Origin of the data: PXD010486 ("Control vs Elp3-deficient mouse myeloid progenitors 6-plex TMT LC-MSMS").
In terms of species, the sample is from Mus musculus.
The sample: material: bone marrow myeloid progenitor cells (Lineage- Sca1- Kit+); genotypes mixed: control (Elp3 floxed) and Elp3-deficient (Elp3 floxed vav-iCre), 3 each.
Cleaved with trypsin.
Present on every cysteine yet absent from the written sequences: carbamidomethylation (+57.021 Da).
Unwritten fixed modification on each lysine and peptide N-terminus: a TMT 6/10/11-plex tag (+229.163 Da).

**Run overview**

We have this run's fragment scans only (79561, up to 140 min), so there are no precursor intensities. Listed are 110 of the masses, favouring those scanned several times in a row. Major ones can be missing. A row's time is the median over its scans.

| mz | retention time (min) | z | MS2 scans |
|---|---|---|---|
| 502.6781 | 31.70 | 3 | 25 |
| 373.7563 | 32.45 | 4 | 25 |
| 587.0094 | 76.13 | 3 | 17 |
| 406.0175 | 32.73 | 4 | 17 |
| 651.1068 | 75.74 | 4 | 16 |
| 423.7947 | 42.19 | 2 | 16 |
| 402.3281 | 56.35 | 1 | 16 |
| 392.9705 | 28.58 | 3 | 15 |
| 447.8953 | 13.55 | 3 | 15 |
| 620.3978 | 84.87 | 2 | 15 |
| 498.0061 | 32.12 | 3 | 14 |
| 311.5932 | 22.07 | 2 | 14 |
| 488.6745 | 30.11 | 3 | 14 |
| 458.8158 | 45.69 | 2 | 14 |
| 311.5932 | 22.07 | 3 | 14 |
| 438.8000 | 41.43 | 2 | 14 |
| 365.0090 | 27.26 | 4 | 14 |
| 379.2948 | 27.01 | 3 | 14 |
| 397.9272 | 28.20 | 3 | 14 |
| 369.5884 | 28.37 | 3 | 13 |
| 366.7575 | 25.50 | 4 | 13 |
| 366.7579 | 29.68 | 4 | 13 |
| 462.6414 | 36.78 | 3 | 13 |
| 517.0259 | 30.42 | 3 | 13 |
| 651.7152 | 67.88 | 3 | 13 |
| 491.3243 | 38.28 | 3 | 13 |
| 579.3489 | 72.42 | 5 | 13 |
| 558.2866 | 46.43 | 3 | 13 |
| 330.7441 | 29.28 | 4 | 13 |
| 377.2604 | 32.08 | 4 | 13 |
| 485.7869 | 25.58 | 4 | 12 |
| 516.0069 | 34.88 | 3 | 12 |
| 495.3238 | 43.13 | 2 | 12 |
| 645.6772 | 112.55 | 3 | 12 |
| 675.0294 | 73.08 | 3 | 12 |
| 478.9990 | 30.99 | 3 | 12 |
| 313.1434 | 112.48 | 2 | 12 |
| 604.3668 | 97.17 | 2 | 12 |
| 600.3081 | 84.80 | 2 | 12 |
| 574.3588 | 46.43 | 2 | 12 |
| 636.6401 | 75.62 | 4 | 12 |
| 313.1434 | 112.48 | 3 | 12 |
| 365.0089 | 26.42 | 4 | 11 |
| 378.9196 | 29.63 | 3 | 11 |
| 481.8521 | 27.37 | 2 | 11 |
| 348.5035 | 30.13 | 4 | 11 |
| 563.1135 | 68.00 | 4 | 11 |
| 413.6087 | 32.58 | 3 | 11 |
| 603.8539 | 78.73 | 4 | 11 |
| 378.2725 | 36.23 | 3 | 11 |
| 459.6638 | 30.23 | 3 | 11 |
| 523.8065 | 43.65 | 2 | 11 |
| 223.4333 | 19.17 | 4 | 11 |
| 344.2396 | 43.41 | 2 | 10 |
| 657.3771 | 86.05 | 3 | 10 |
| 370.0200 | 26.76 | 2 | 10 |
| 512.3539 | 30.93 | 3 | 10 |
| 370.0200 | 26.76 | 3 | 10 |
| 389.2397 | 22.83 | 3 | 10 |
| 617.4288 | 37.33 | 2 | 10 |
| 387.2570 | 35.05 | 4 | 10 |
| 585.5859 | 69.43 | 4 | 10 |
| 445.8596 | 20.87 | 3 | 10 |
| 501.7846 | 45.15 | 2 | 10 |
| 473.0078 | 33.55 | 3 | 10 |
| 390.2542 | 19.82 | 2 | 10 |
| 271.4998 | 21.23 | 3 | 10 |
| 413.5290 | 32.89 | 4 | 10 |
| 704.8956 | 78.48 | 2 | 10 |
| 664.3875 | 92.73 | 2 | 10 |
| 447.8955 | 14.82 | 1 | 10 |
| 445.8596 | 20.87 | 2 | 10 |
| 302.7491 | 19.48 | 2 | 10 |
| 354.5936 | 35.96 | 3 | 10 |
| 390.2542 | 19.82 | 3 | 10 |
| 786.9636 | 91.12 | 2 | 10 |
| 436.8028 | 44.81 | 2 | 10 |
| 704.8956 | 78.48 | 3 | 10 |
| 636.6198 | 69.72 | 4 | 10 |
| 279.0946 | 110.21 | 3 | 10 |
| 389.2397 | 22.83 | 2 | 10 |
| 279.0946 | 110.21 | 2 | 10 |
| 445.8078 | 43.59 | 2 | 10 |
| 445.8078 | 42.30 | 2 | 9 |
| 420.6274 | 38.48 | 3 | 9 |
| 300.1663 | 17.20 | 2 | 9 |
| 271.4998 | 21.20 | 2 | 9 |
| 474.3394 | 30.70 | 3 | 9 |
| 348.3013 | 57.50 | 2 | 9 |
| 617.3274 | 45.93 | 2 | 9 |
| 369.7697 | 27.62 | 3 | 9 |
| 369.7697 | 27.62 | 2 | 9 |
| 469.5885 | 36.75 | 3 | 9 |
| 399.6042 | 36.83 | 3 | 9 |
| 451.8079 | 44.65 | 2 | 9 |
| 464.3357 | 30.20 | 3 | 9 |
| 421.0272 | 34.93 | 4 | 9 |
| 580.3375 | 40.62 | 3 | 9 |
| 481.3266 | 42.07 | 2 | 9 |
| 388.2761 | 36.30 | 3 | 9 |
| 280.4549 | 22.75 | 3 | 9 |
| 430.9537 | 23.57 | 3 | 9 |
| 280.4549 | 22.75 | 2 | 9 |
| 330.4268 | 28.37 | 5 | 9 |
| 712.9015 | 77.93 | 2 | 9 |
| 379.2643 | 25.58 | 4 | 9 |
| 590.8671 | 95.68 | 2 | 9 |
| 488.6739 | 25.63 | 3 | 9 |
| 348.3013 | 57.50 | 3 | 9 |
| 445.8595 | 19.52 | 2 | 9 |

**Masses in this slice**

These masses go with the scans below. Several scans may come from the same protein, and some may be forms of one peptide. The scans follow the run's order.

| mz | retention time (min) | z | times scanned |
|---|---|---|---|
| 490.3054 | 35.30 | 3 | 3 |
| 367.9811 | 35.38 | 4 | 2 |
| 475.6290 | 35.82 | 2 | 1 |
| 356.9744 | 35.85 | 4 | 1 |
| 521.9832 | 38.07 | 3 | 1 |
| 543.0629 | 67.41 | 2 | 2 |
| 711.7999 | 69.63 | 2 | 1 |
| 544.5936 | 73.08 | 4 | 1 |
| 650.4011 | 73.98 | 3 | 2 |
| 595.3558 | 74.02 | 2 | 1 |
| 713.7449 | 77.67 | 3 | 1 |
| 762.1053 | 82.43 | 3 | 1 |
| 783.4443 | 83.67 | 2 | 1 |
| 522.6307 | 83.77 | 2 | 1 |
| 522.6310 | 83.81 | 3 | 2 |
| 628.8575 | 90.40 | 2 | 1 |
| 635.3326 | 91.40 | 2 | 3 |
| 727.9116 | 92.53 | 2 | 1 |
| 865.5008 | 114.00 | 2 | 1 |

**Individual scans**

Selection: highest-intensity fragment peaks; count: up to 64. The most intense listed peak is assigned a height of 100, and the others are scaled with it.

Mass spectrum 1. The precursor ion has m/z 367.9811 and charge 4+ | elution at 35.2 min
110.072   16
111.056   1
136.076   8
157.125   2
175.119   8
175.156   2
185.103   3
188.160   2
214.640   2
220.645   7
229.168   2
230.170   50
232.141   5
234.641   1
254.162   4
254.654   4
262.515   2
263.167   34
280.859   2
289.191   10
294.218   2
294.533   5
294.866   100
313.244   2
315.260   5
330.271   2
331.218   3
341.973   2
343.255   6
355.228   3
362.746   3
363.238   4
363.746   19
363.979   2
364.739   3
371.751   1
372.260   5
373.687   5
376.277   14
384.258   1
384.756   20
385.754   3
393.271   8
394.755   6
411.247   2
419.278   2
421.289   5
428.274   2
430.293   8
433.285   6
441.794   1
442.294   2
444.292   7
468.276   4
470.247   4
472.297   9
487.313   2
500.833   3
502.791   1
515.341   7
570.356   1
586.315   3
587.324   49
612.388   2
Fragment assignments: 230.170 cleaved tag; 254.162 int(PR); 262.515 y4+++; 294.866 y5+++; 315.260 a1; 343.255 b1; 376.277 y1; 384.756 y4-NH3++; 393.271 y4++; 433.285 y5-NH3++; 441.794 y5++; 472.297 b2; 587.324 b3
Peptide candidates:
- IEDPPRRK, 0.90
From: Actin-related protein 2 (Actr2, P61161)

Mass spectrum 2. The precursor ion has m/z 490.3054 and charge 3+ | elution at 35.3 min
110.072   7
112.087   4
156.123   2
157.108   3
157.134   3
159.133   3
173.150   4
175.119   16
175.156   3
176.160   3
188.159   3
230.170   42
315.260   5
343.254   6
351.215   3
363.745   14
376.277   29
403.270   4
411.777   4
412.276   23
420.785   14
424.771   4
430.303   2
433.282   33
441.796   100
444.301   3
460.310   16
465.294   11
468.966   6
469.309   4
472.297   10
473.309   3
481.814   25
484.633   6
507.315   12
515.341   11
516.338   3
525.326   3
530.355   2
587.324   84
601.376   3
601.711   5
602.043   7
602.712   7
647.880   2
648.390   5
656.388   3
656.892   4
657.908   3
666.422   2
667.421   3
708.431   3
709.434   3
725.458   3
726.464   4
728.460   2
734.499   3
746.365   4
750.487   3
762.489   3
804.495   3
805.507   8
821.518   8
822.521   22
Same neutral mass as scan 1, at another charge and at about the same time. The peaks in common include that scan's b1, b2, b3, y1 and y5++.
Fragment assignments: 112.087 imm R-NH3; 230.170 cleaved tag; 315.260 a1; 343.254 b1; 351.215 int(PPR); 376.277 y1; 433.282 y5-NH3++; 441.796 y5++; 444.301 a2; 472.297 b2; 484.633 parent-NH3+++; 507.315 int(PPRR); 587.324 b3
Peptide candidates:
- IEDPPRRK, 0.75
From: Actin-related protein 2 (Actr2, P61161), if the peptide is right

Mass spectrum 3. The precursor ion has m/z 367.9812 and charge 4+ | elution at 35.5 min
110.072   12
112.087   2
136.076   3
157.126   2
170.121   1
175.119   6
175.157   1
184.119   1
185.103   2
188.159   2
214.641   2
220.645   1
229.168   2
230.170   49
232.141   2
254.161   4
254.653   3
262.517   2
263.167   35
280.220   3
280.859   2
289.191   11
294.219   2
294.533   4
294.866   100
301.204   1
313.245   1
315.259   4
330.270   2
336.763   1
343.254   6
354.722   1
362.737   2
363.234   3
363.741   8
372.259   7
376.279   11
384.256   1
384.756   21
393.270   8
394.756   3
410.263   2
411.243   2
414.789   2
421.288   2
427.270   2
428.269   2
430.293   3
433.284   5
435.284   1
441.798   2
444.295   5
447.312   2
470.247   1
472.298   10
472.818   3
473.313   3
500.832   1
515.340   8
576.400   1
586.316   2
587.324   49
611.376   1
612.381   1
Same precursor as scan 1 and at about the same time. The peaks in common include scan 1's b1, b2, b3, y1, y4++, y4+++, y5++ and y5+++.
Fragment assignments: 112.087 imm R-NH3; 230.170 cleaved tag; 254.161 int(PR); 262.517 y4+++; 294.866 y5+++; 315.259 a1; 343.254 b1; 376.279 y1; 384.756 y4-NH3++; 393.270 y4++; 410.263 int(PRR); 433.284 y5-NH3++; 441.798 y5++; 472.298 b2; 587.324 b3
Peptide candidates:
- IEDPPRRK, 0.90
From: Actin-related protein 2 (Actr2, P61161)

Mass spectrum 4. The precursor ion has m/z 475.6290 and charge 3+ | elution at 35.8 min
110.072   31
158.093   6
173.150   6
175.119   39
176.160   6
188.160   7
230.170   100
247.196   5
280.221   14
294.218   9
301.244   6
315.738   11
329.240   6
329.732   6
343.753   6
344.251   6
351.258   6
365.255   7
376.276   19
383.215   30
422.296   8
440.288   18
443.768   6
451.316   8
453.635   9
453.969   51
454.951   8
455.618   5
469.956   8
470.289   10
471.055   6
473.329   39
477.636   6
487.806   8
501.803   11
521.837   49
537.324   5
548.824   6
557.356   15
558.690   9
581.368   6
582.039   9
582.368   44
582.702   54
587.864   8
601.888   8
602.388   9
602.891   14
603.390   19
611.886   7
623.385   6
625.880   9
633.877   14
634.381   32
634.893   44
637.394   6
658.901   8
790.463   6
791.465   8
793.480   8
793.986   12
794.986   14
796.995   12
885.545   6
Fragment assignments: 110.072 imm H; 158.093 y1-NH3; 175.119 y1; 230.170 cleaved tag; 301.244 a1; 329.240 b1; 343.753 b2++; 383.215 y3; 469.956 parent-NH3+++; 470.289 parent-NH3+++ isotope; 521.837 b5++; 548.824 y7++; 557.356 b6++; 625.880 b7++
Peptide candidates:
- VKIQDAHR, 0.90
From: WD repeat-containing protein 1 (Wdr1, O88342)

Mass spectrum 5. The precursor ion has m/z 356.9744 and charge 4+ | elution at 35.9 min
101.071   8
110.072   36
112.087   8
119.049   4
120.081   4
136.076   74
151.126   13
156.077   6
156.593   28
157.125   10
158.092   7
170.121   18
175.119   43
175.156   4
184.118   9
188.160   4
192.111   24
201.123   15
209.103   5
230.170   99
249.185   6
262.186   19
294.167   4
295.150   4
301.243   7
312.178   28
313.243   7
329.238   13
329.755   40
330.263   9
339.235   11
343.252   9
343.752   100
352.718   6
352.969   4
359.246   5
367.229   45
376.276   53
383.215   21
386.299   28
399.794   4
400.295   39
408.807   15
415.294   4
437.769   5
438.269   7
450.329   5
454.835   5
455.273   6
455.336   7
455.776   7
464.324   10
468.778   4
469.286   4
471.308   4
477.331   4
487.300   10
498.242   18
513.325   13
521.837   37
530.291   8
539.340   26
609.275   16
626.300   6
The same neutral mass as scan 4, at another charge and at about the same time. Recurring here: that scan's b1, b2++, b5++, y1 and y3.
Fragment assignments: 101.071 imm Q; 110.072 imm H; 112.087 imm R-NH3; 156.593 y2++; 158.092 y1-NH3; 175.119 y1; 192.111 y3++; 209.103 int(AH); 230.170 cleaved tag; 294.167 y2-H2O; 295.150 y2-NH3; 301.243 a1; 312.178 y2; 329.238 b1; 343.752 b2++; 352.718 parent-NH3++++; 352.969 parent-NH3++++ isotope; 383.215 y3; 400.295 b3++; 464.324 b4++; 498.242 y4; 513.325 b5-NH3++; 521.837 b5++; 609.275 y5-NH3; 626.300 y5
Peptide candidates:
- VKIQDAHR, 0.99
From: WD repeat-containing protein 1 (Wdr1, O88342)

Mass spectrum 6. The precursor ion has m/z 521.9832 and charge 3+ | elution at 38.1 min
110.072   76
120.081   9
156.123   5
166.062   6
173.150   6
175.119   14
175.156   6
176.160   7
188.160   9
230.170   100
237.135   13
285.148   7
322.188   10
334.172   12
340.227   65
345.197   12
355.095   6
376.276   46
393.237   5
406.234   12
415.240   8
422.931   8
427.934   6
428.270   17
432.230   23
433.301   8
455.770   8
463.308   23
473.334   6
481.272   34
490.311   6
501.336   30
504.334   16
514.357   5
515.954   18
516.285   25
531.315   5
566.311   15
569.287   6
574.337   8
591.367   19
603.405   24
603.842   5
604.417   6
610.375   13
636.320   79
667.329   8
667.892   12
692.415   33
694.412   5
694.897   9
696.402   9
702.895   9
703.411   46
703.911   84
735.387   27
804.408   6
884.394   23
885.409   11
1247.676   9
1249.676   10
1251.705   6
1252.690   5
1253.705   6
Fragment assignments: 230.170 cleaved tag; 345.197 b1; 376.276 y1; 432.230 b2; 481.272 b5++; 504.334 y3; 603.405 y4; 610.375 y8++
Peptide candidates:
- DSGKDVGAK, 0.98
From: Phenylalanine--tRNA ligase beta subunit (Farsb, Q9WUA2)

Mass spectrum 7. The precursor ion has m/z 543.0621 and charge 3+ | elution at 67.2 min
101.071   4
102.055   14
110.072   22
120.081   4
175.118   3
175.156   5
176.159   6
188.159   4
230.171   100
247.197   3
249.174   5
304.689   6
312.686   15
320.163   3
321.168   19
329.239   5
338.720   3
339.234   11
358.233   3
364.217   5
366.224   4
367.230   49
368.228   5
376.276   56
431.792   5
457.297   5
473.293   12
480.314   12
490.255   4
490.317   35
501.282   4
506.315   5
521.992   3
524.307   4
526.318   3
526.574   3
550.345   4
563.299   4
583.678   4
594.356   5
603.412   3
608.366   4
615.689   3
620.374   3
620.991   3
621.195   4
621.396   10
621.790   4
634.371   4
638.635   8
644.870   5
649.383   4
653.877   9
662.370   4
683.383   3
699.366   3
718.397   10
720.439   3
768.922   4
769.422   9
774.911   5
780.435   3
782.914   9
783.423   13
Fragment assignments: none
Peptide candidates: not identified

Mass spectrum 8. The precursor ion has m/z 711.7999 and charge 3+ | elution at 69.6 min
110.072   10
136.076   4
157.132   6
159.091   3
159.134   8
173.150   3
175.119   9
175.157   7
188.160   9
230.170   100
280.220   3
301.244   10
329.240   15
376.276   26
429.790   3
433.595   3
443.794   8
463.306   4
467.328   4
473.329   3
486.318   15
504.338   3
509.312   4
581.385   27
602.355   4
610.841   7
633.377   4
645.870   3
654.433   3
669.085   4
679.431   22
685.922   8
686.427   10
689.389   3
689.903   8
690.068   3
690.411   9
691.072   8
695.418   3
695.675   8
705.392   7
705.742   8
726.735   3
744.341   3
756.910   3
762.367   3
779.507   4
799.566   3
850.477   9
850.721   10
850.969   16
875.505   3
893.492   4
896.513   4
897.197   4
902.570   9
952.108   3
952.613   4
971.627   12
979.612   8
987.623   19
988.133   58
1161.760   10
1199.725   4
Fragment assignments: 230.170 cleaved tag; 301.244 a1; 329.240 b1; 376.276 y1; 463.306 y2; 467.328 y4++; 486.318 b5++; 581.385 y6++; 902.570 y10++; 971.627 b5; 1161.760 y6; 1199.725 b7
Peptide candidates:
- VLKGDVEKLSK selected as M+1, 0.99
From: Actin-related protein 2 (Actr2, P61161)

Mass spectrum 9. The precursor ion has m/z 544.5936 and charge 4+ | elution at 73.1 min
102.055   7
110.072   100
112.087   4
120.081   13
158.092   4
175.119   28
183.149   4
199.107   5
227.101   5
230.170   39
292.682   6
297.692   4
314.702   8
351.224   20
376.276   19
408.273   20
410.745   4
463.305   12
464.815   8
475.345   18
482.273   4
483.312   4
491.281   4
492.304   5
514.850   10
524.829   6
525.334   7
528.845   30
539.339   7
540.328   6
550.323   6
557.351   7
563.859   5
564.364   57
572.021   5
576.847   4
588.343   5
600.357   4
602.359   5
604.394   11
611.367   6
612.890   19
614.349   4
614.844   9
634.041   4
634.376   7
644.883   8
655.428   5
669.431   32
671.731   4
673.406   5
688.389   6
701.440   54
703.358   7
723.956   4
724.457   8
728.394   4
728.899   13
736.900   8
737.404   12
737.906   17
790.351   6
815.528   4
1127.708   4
Fragment assignments: 102.055 imm E; 230.170 cleaved tag; 376.276 y1; 408.273 b3++; 464.815 b4++; 475.345 y2
Peptide candidates:
- KLDIKNEGDVK, 0.90
From: Induced myeloid leukemia cell differentiation protein Mcl-1 homolog (Mcl1, P97287)

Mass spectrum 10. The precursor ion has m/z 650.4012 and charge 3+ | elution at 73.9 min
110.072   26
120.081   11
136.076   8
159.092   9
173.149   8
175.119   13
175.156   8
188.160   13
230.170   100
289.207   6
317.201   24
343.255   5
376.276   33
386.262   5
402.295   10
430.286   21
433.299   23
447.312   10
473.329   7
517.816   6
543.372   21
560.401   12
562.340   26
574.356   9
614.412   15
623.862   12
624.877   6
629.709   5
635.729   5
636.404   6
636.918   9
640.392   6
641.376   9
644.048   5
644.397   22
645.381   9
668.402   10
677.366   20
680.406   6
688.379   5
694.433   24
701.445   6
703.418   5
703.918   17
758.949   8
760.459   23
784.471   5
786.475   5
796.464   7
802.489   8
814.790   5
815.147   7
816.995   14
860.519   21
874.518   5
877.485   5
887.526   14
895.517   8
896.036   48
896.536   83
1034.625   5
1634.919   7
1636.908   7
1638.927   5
Fragment assignments: 230.170 cleaved tag; 289.207 a1; 317.201 b1; 376.276 y1; 402.295 a2; 430.286 b2; 433.299 y2; 517.816 y5++; 543.372 b3; 562.340 y3; 574.356 y6++; 614.412 b4; 624.877 y7++; 636.918 b8++; 644.397 parent-H2O+++; 668.402 y8++; 677.366 y4; 694.433 b9++; 701.445 b5; 703.918 y9++; 758.949 b10++; 760.459 y10++; 784.471 b6-H2O; 802.489 b6; 816.995 y11++; 1034.625 y5
Peptide candidates:
- SILASTLKDEGK, 0.99
From: WD repeat-containing protein 1 (Wdr1, O88342)

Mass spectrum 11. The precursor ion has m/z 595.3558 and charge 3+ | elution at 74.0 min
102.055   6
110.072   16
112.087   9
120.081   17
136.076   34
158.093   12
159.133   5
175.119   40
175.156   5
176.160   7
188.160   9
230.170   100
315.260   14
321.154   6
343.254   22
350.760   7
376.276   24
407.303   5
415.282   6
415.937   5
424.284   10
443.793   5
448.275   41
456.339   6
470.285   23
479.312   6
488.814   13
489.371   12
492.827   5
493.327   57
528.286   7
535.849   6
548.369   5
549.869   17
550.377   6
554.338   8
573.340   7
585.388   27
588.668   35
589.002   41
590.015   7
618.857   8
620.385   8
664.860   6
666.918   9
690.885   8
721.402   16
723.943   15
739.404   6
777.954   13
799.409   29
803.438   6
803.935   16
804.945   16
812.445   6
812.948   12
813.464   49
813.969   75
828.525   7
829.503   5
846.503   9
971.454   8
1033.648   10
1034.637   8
Fragment assignments: 112.087 imm R-NH3; 136.076 imm Y; 158.093 y1-NH3; 175.119 y1; 230.170 cleaved tag; 315.260 a1; 321.154 y2-NH3; 343.254 b1; 407.303 b3++; 456.339 b2; 493.327 b5++; 549.869 b6++; 585.388 b7++; 664.860 y9++; 666.918 b8++; 721.402 y10++; 723.943 b9++; 799.409 y6; 971.454 y8
Peptide candidates:
- LLKGDLAYNYR, 0.99
From: Protein disulfide-isomerase TMX3 (Tmx3, Q8BXZ1)

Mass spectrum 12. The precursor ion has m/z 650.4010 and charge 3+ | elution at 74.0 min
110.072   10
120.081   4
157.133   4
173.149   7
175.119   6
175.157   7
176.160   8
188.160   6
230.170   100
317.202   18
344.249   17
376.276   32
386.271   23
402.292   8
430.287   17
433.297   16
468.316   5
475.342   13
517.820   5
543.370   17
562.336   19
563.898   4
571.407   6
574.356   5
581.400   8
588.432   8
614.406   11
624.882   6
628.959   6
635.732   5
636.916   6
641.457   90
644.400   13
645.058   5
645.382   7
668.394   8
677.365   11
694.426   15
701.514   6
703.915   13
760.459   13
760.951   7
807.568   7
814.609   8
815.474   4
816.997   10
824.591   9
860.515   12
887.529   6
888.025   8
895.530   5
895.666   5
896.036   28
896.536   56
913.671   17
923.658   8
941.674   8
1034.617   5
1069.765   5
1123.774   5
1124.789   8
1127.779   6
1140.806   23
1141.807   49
The same precursor as scan 10 and at about the same time. Recurring here: that scan's y5, y5++, y6++, y7++, y8++, y9++, y10++ and y11++.
Fragment assignments: 230.170 cleaved tag; 317.202 b1; 376.276 y1; 402.292 a2; 430.287 b2; 433.297 y2; 517.820 y5++; 543.370 b3; 562.336 y3; 574.356 y6++; 614.406 b4; 624.882 y7++; 636.916 b8++; 644.400 parent-H2O+++; 668.394 y8++; 677.365 y4; 694.426 b9++; 703.915 y9++; 760.459 y10++; 816.997 y11++; 1034.617 y5
Peptide candidates:
- SILASTLKDEGK, 0.99
From: WD repeat-containing protein 1 (Wdr1, O88342)

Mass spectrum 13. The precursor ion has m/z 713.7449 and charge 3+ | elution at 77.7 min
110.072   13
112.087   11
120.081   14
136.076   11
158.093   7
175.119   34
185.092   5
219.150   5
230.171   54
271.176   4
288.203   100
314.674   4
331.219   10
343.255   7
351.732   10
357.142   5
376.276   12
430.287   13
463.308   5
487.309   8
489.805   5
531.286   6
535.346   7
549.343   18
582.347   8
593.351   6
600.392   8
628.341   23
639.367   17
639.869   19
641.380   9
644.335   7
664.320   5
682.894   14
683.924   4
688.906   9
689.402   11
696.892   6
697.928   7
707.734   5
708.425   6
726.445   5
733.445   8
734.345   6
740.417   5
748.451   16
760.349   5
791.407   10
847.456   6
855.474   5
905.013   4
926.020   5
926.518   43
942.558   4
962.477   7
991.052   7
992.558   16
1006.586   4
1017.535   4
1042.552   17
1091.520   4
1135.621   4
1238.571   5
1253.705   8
Fragment assignments: 112.087 imm R-NH3; 120.081 imm F; 136.076 imm Y; 158.093 y1-NH3; 175.119 y1; 185.092 int(PS); 230.171 cleaved tag; 271.176 y2-NH3; 288.203 y2; 331.219 b1; 357.142 int(PSGD); 430.287 b2; 549.343 b5++; 593.351 b3; 641.380 b7++; 644.335 y6; 697.928 b8++; 740.417 b4; 748.451 b9++; 855.474 y13++; 905.013 y14++; 926.518 b13++; 1042.552 y10
Peptide candidates:
- TVYFKPSLTPSGDLR, 0.99
From: Nuclear pore complex protein Nup153 (Nup153, E9Q3G8)

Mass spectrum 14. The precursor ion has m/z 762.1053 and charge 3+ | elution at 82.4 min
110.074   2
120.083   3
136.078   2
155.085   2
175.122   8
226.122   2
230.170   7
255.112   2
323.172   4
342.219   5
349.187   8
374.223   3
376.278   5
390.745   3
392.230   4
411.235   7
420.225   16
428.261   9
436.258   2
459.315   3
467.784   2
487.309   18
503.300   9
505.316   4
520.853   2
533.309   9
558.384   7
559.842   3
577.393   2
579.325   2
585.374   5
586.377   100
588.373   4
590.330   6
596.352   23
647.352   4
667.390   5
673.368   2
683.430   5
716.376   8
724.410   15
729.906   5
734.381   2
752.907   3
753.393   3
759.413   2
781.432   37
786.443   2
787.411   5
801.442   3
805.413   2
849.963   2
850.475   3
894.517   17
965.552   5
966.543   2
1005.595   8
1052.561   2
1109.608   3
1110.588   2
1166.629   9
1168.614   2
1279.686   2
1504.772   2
Fragment assignments: 175.122 y1; 230.170 cleaved tag; 323.172 int(PPGA); 349.187 int(PPPG); 374.223 b2; 411.235 y4-NH3; 420.225 int(PPPGA); 428.261 y4; 436.258 int(PPGAL); 459.315 a3; 487.309 b3; 533.309 int(PPPGAL); 558.384 a4; 579.325 y6-NH3; 586.377 b4; 596.352 y6; 667.390 y7; 683.430 b5; 724.410 y8; 781.432 y9; 801.442 y19++; 849.963 y20++; 894.517 y10; 965.552 y11; 1005.595 b9; 1109.608 y13; 1166.629 y14
Peptide candidates:
- GSLVPPPGALGGSALGGAPAPGVR, 0.99
From: MAP kinase-activated protein kinase 3 (Mapkapk3, Q3UMW7)

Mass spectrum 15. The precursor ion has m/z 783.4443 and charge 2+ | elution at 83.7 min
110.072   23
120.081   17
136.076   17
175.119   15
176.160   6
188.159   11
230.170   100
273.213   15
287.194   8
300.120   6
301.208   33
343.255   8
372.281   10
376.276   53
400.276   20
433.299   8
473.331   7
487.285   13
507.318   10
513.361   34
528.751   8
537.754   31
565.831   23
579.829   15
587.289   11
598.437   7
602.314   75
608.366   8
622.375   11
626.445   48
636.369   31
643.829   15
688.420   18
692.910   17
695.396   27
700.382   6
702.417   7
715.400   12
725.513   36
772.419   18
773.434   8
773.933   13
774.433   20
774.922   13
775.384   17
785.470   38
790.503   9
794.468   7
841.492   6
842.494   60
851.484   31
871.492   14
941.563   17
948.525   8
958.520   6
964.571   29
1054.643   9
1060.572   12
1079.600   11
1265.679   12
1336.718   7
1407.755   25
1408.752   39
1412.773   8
Fragment assignments: 230.170 cleaved tag; 273.213 a1; 301.208 b1; 376.276 y1; 487.285 b2; 507.318 y2; 602.314 b3; 608.366 y3; 695.396 y4; 715.400 b4; 772.419 b5; 774.433 parent-H2O++; 774.922 parent-NH3++; 794.468 y5; 851.484 y6; 871.492 b6; 958.520 b7; 964.571 y7; 1079.600 y8; 1265.679 y9
Peptide candidates:
- AWDIGVSTMK, 0.99
From: Peptidyl-prolyl cis-trans isomerase FKBP5 (Fkbp5, Q64378)
Probably mixed in: GILLVGPPGTGK [z=2] - 400.276 b2; 433.299 y2; 513.361 b3; 626.445 b4; 688.420 y5; 725.513 b5; 785.470 y6; 842.494 y7; 941.563 y8; 1054.643 y9

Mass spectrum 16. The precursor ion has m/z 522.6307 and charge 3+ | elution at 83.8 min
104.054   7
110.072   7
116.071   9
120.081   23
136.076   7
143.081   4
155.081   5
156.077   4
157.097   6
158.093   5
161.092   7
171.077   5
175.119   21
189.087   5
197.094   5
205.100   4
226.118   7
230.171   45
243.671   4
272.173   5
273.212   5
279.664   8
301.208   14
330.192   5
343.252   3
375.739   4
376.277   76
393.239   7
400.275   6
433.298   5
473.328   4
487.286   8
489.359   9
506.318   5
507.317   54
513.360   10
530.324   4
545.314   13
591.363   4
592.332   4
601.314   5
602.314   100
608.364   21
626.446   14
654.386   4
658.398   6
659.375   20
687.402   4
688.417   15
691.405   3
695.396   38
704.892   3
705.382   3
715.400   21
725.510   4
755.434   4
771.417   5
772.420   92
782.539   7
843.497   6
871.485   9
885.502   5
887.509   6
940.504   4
The same neutral mass as scan 15, in a different charge state and at about the same time. Shared peaks include scan 15's b3, b4, b5, b6, y1, y2, y3 and y4.
Fragment assignments: 104.054 imm M; 157.097 int(GV); 161.092 int(ST-CO); 171.077 int(ST-H2O); 189.087 int(ST); 230.171 cleaved tag; 273.212 a1; 301.208 b1; 376.277 y1; 487.286 b2; 507.317 y2; 602.314 b3; 608.364 y3; 687.402 a4; 695.396 y4; 715.400 b4; 772.420 b5; 843.497 a6; 871.485 b6; 940.504 b7-H2O
Peptide candidates:
- AWDIGVSTMK, 0.99
From: Peptidyl-prolyl cis-trans isomerase FKBP5 (Fkbp5, Q64378)
Probably mixed in: GILLVGPPGTGK [z=3] - 400.275 b2; 433.298 y2; 513.360 b3; 591.363 y4; 626.446 b4; 688.417 y5; 725.510 b5; 782.539 b6

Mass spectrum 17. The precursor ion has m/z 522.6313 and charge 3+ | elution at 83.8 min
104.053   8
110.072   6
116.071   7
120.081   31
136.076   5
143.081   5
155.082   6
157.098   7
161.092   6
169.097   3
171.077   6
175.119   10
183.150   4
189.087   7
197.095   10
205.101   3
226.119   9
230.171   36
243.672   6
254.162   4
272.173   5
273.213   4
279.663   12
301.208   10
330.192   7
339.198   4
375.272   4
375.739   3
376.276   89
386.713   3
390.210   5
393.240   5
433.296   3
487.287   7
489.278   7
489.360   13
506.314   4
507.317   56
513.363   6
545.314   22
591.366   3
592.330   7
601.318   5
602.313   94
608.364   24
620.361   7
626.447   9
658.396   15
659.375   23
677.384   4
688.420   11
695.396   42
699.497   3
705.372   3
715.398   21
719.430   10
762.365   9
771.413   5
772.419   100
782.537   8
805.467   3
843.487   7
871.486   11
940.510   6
Same precursor as scan 16 and at about the same time. Shared peaks include scan 16's b3, b4, b5, b6, y1, y2, y3 and y4.
Fragment assignments: 104.053 imm M; 157.098 int(GV); 161.092 int(ST-CO); 171.077 int(ST-H2O); 189.087 int(ST); 230.171 cleaved tag; 254.162 y2++; 273.213 a1; 301.208 b1; 339.198 y4-H2O++; 376.276 y1; 487.287 b2; 507.317 y2; 602.313 b3; 608.364 y3; 677.384 y4-H2O; 695.396 y4; 715.398 b4; 772.419 b5; 871.486 b6; 940.510 b7-H2O
Peptide candidates:
- AWDIGVSTMK, 0.99
From: Peptidyl-prolyl cis-trans isomerase FKBP5 (Fkbp5, Q64378)
Probably mixed in: GILLVGPPGTGK [z=3] - 433.296 y2; 513.363 b3; 591.366 y4; 626.447 b4; 688.420 y5; 782.537 b6

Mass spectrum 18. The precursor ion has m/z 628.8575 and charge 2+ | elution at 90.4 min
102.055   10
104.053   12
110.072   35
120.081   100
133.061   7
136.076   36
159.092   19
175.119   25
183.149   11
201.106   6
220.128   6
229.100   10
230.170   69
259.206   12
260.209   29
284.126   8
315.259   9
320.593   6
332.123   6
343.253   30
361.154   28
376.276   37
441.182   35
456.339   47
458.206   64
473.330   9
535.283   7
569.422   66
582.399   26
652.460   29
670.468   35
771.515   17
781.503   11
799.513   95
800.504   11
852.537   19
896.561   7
Fragment assignments: 102.055 imm E; 104.053 imm M; 133.061 y1; 201.106 int(PM-CO); 229.100 int(PM); 230.170 cleaved tag; 315.259 a1; 343.253 b1; 361.154 y3; 441.182 y4-NH3; 456.339 b2; 458.206 y4; 569.422 b3; 652.460 b4-H2O; 670.468 b4; 771.515 a5; 781.503 b5-H2O; 799.513 b5; 896.561 b6
Peptide candidates:
- ILLTEPPMN, 0.99
From: Actin-related protein 2 (Actr2, P61161)

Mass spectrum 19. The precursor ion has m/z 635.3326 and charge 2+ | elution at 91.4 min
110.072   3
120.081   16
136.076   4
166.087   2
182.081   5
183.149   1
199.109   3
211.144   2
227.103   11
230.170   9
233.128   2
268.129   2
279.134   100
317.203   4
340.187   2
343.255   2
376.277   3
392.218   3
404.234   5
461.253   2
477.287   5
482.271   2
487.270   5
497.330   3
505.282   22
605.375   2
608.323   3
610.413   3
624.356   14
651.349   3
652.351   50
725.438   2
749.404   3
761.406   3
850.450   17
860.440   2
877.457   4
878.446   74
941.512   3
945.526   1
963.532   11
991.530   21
Fragment assignments: 120.081 imm F; 136.076 imm Y; 182.081 y1; 183.149 int(LP-CO); 199.109 int(PE-CO); 211.144 int(LP); 227.103 int(PE); 230.170 cleaved tag; 279.134 y2; 317.203 b1; 340.187 int(PEL); 392.218 y3; 404.234 b2; 477.287 a3; 487.270 b3-H2O; 505.282 b3; 624.356 a4; 652.351 b4; 749.404 b5; 850.450 a6; 860.440 b6-H2O; 878.446 b6; 963.532 a7; 991.530 b7
Peptide candidates:
- SSTFPELPY, 0.99
From: Phenylalanine--tRNA ligase beta subunit (Farsb, Q9WUA2)

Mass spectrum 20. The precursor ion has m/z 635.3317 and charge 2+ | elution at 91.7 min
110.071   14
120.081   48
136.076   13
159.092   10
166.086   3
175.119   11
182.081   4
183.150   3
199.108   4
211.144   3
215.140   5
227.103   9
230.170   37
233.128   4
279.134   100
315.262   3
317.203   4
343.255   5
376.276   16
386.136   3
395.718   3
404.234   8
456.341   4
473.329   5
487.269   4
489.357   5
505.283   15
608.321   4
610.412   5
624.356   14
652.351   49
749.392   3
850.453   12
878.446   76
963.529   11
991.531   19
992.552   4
The same precursor as scan 19 and at about the same time. The peaks in common include scan 19's b1, b2, b3, b4, b6, b7, y1 and y2.
Fragment assignments: 120.081 imm F; 136.076 imm Y; 182.081 y1; 183.150 int(LP-CO); 199.108 int(PE-CO); 211.144 int(LP); 227.103 int(PE); 230.170 cleaved tag; 279.134 y2; 317.203 b1; 404.234 b2; 487.269 b3-H2O; 505.283 b3; 624.356 a4; 652.351 b4; 850.453 a6; 878.446 b6; 963.529 a7; 991.531 b7
Peptide candidates:
- SSTFPELPY, 0.99
From: Phenylalanine--tRNA ligase beta subunit (Farsb, Q9WUA2)

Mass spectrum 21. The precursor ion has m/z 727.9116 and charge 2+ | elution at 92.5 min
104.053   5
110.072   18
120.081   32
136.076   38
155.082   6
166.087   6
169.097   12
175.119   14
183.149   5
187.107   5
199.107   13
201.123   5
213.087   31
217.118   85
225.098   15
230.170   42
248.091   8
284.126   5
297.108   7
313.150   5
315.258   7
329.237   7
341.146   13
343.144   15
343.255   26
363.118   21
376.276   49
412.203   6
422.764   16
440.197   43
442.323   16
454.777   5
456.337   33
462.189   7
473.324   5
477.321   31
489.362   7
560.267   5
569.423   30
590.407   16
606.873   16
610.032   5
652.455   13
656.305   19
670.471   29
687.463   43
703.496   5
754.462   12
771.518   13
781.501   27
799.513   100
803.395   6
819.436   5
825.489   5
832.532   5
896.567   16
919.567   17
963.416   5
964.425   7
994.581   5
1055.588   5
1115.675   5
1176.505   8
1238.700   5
Relative to scan 18, this peptide measures about 198.11 Da heavier. The peaks in common include that scan's b1, b2, b3, b4, b5 and b6. Moved by the same mass: that scan's y4 to 656.305 (y6 here).
Fragment assignments: 104.053 imm M; 199.107 y2-H2O; 217.118 y2; 230.170 cleaved tag; 313.150 y3-H2O; 315.258 a1; 343.144 int(PMN); 343.255 b1; 440.197 int(PPMN); 456.337 b2; 569.423 b3; 652.455 b4-H2O; 656.305 y6; 670.471 b4; 771.518 a5; 781.501 b5-H2O; 799.513 b5; 896.567 b6; 1238.700 b9
Peptide candidates:
- ILLTEPPMNPT, 0.99
From: Actin-related protein 2 (Actr2, P61161)

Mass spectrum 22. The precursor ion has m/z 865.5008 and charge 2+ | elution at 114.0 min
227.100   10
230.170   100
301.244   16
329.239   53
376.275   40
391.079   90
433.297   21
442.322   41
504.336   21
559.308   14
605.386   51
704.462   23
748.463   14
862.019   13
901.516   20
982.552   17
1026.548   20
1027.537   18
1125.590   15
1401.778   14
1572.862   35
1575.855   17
Fragment assignments: 230.170 cleaved tag; 301.244 a1; 329.239 b1; 376.275 y1; 433.297 y2; 442.322 b2; 504.336 y3; 605.386 b3; 704.462 b4; 748.463 y5; 982.552 b6; 1026.548 y7; 1401.778 y10
Peptide candidates:
- VLYVYDMLAGK, 0.99
From: U3 small nucleolar RNA-associated protein 18 homolog (Utp18, Q5SSI6)

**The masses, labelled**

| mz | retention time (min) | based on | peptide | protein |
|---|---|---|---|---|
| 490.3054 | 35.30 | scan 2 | IEDPPRRK (uncertain) | Actr2, if the peptide is right |
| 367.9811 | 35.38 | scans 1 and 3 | IEDPPRRK | Actr2 |
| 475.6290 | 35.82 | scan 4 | VKIQDAHR | Wdr1 |
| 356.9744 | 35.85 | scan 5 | VKIQDAHR | Wdr1 |
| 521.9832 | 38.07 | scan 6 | DSGKDVGAK | Farsb |
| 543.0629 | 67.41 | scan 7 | unlabelled | - |
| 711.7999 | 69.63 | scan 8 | VLKGDVEKLSK selected as M+1 | Actr2 |
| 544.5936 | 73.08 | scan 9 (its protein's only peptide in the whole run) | KLDIKNEGDVK | Mcl1 (rests on one peptide) |
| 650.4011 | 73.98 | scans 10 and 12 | SILASTLKDEGK | Wdr1 |
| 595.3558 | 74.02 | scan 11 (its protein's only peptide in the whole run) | LLKGDLAYNYR | Tmx3 (rests on one peptide) |
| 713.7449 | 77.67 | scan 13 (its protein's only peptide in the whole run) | TVYFKPSLTPSGDLR | Nup153 (rests on one peptide) |
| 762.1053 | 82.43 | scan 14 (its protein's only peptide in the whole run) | GSLVPPPGALGGSALGGAPAPGVR | Mapkapk3 (rests on one peptide) |
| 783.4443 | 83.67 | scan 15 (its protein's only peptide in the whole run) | AWDIGVSTMK | Fkbp5 (rests on one peptide) |
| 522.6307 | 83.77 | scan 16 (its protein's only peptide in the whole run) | AWDIGVSTMK | Fkbp5 (rests on one peptide) |
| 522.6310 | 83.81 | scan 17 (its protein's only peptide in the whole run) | AWDIGVSTMK | Fkbp5 (rests on one peptide) |
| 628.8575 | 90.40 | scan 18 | ILLTEPPMN | Actr2 |
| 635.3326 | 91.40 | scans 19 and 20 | SSTFPELPY | Farsb |
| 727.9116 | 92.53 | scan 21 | ILLTEPPMNPT | Actr2 |
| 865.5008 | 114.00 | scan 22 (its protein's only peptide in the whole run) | VLYVYDMLAGK | Utp18 (rests on one peptide) |

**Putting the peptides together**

- Scans 1, 3, 8, 18 and 21: 4 peptides of Actin-related protein 2 (Actr2, P61161). These scans cover residues 107-117, 329-339 and 344-351 of its 394 residues. Scan 2 may belong here too.
- Scans 4, 5, 10 and 12: 2 peptides of WD repeat-containing protein 1 (Wdr1, O88342). These scans cover residues 473-484 and 568-575 of its 606 residues.
- Scans 6, 19 and 20: 2 peptides of Phenylalanine--tRNA ligase beta subunit (Farsb, Q9WUA2). These scans cover residues 296-304 and 484-492 of its 589 residues.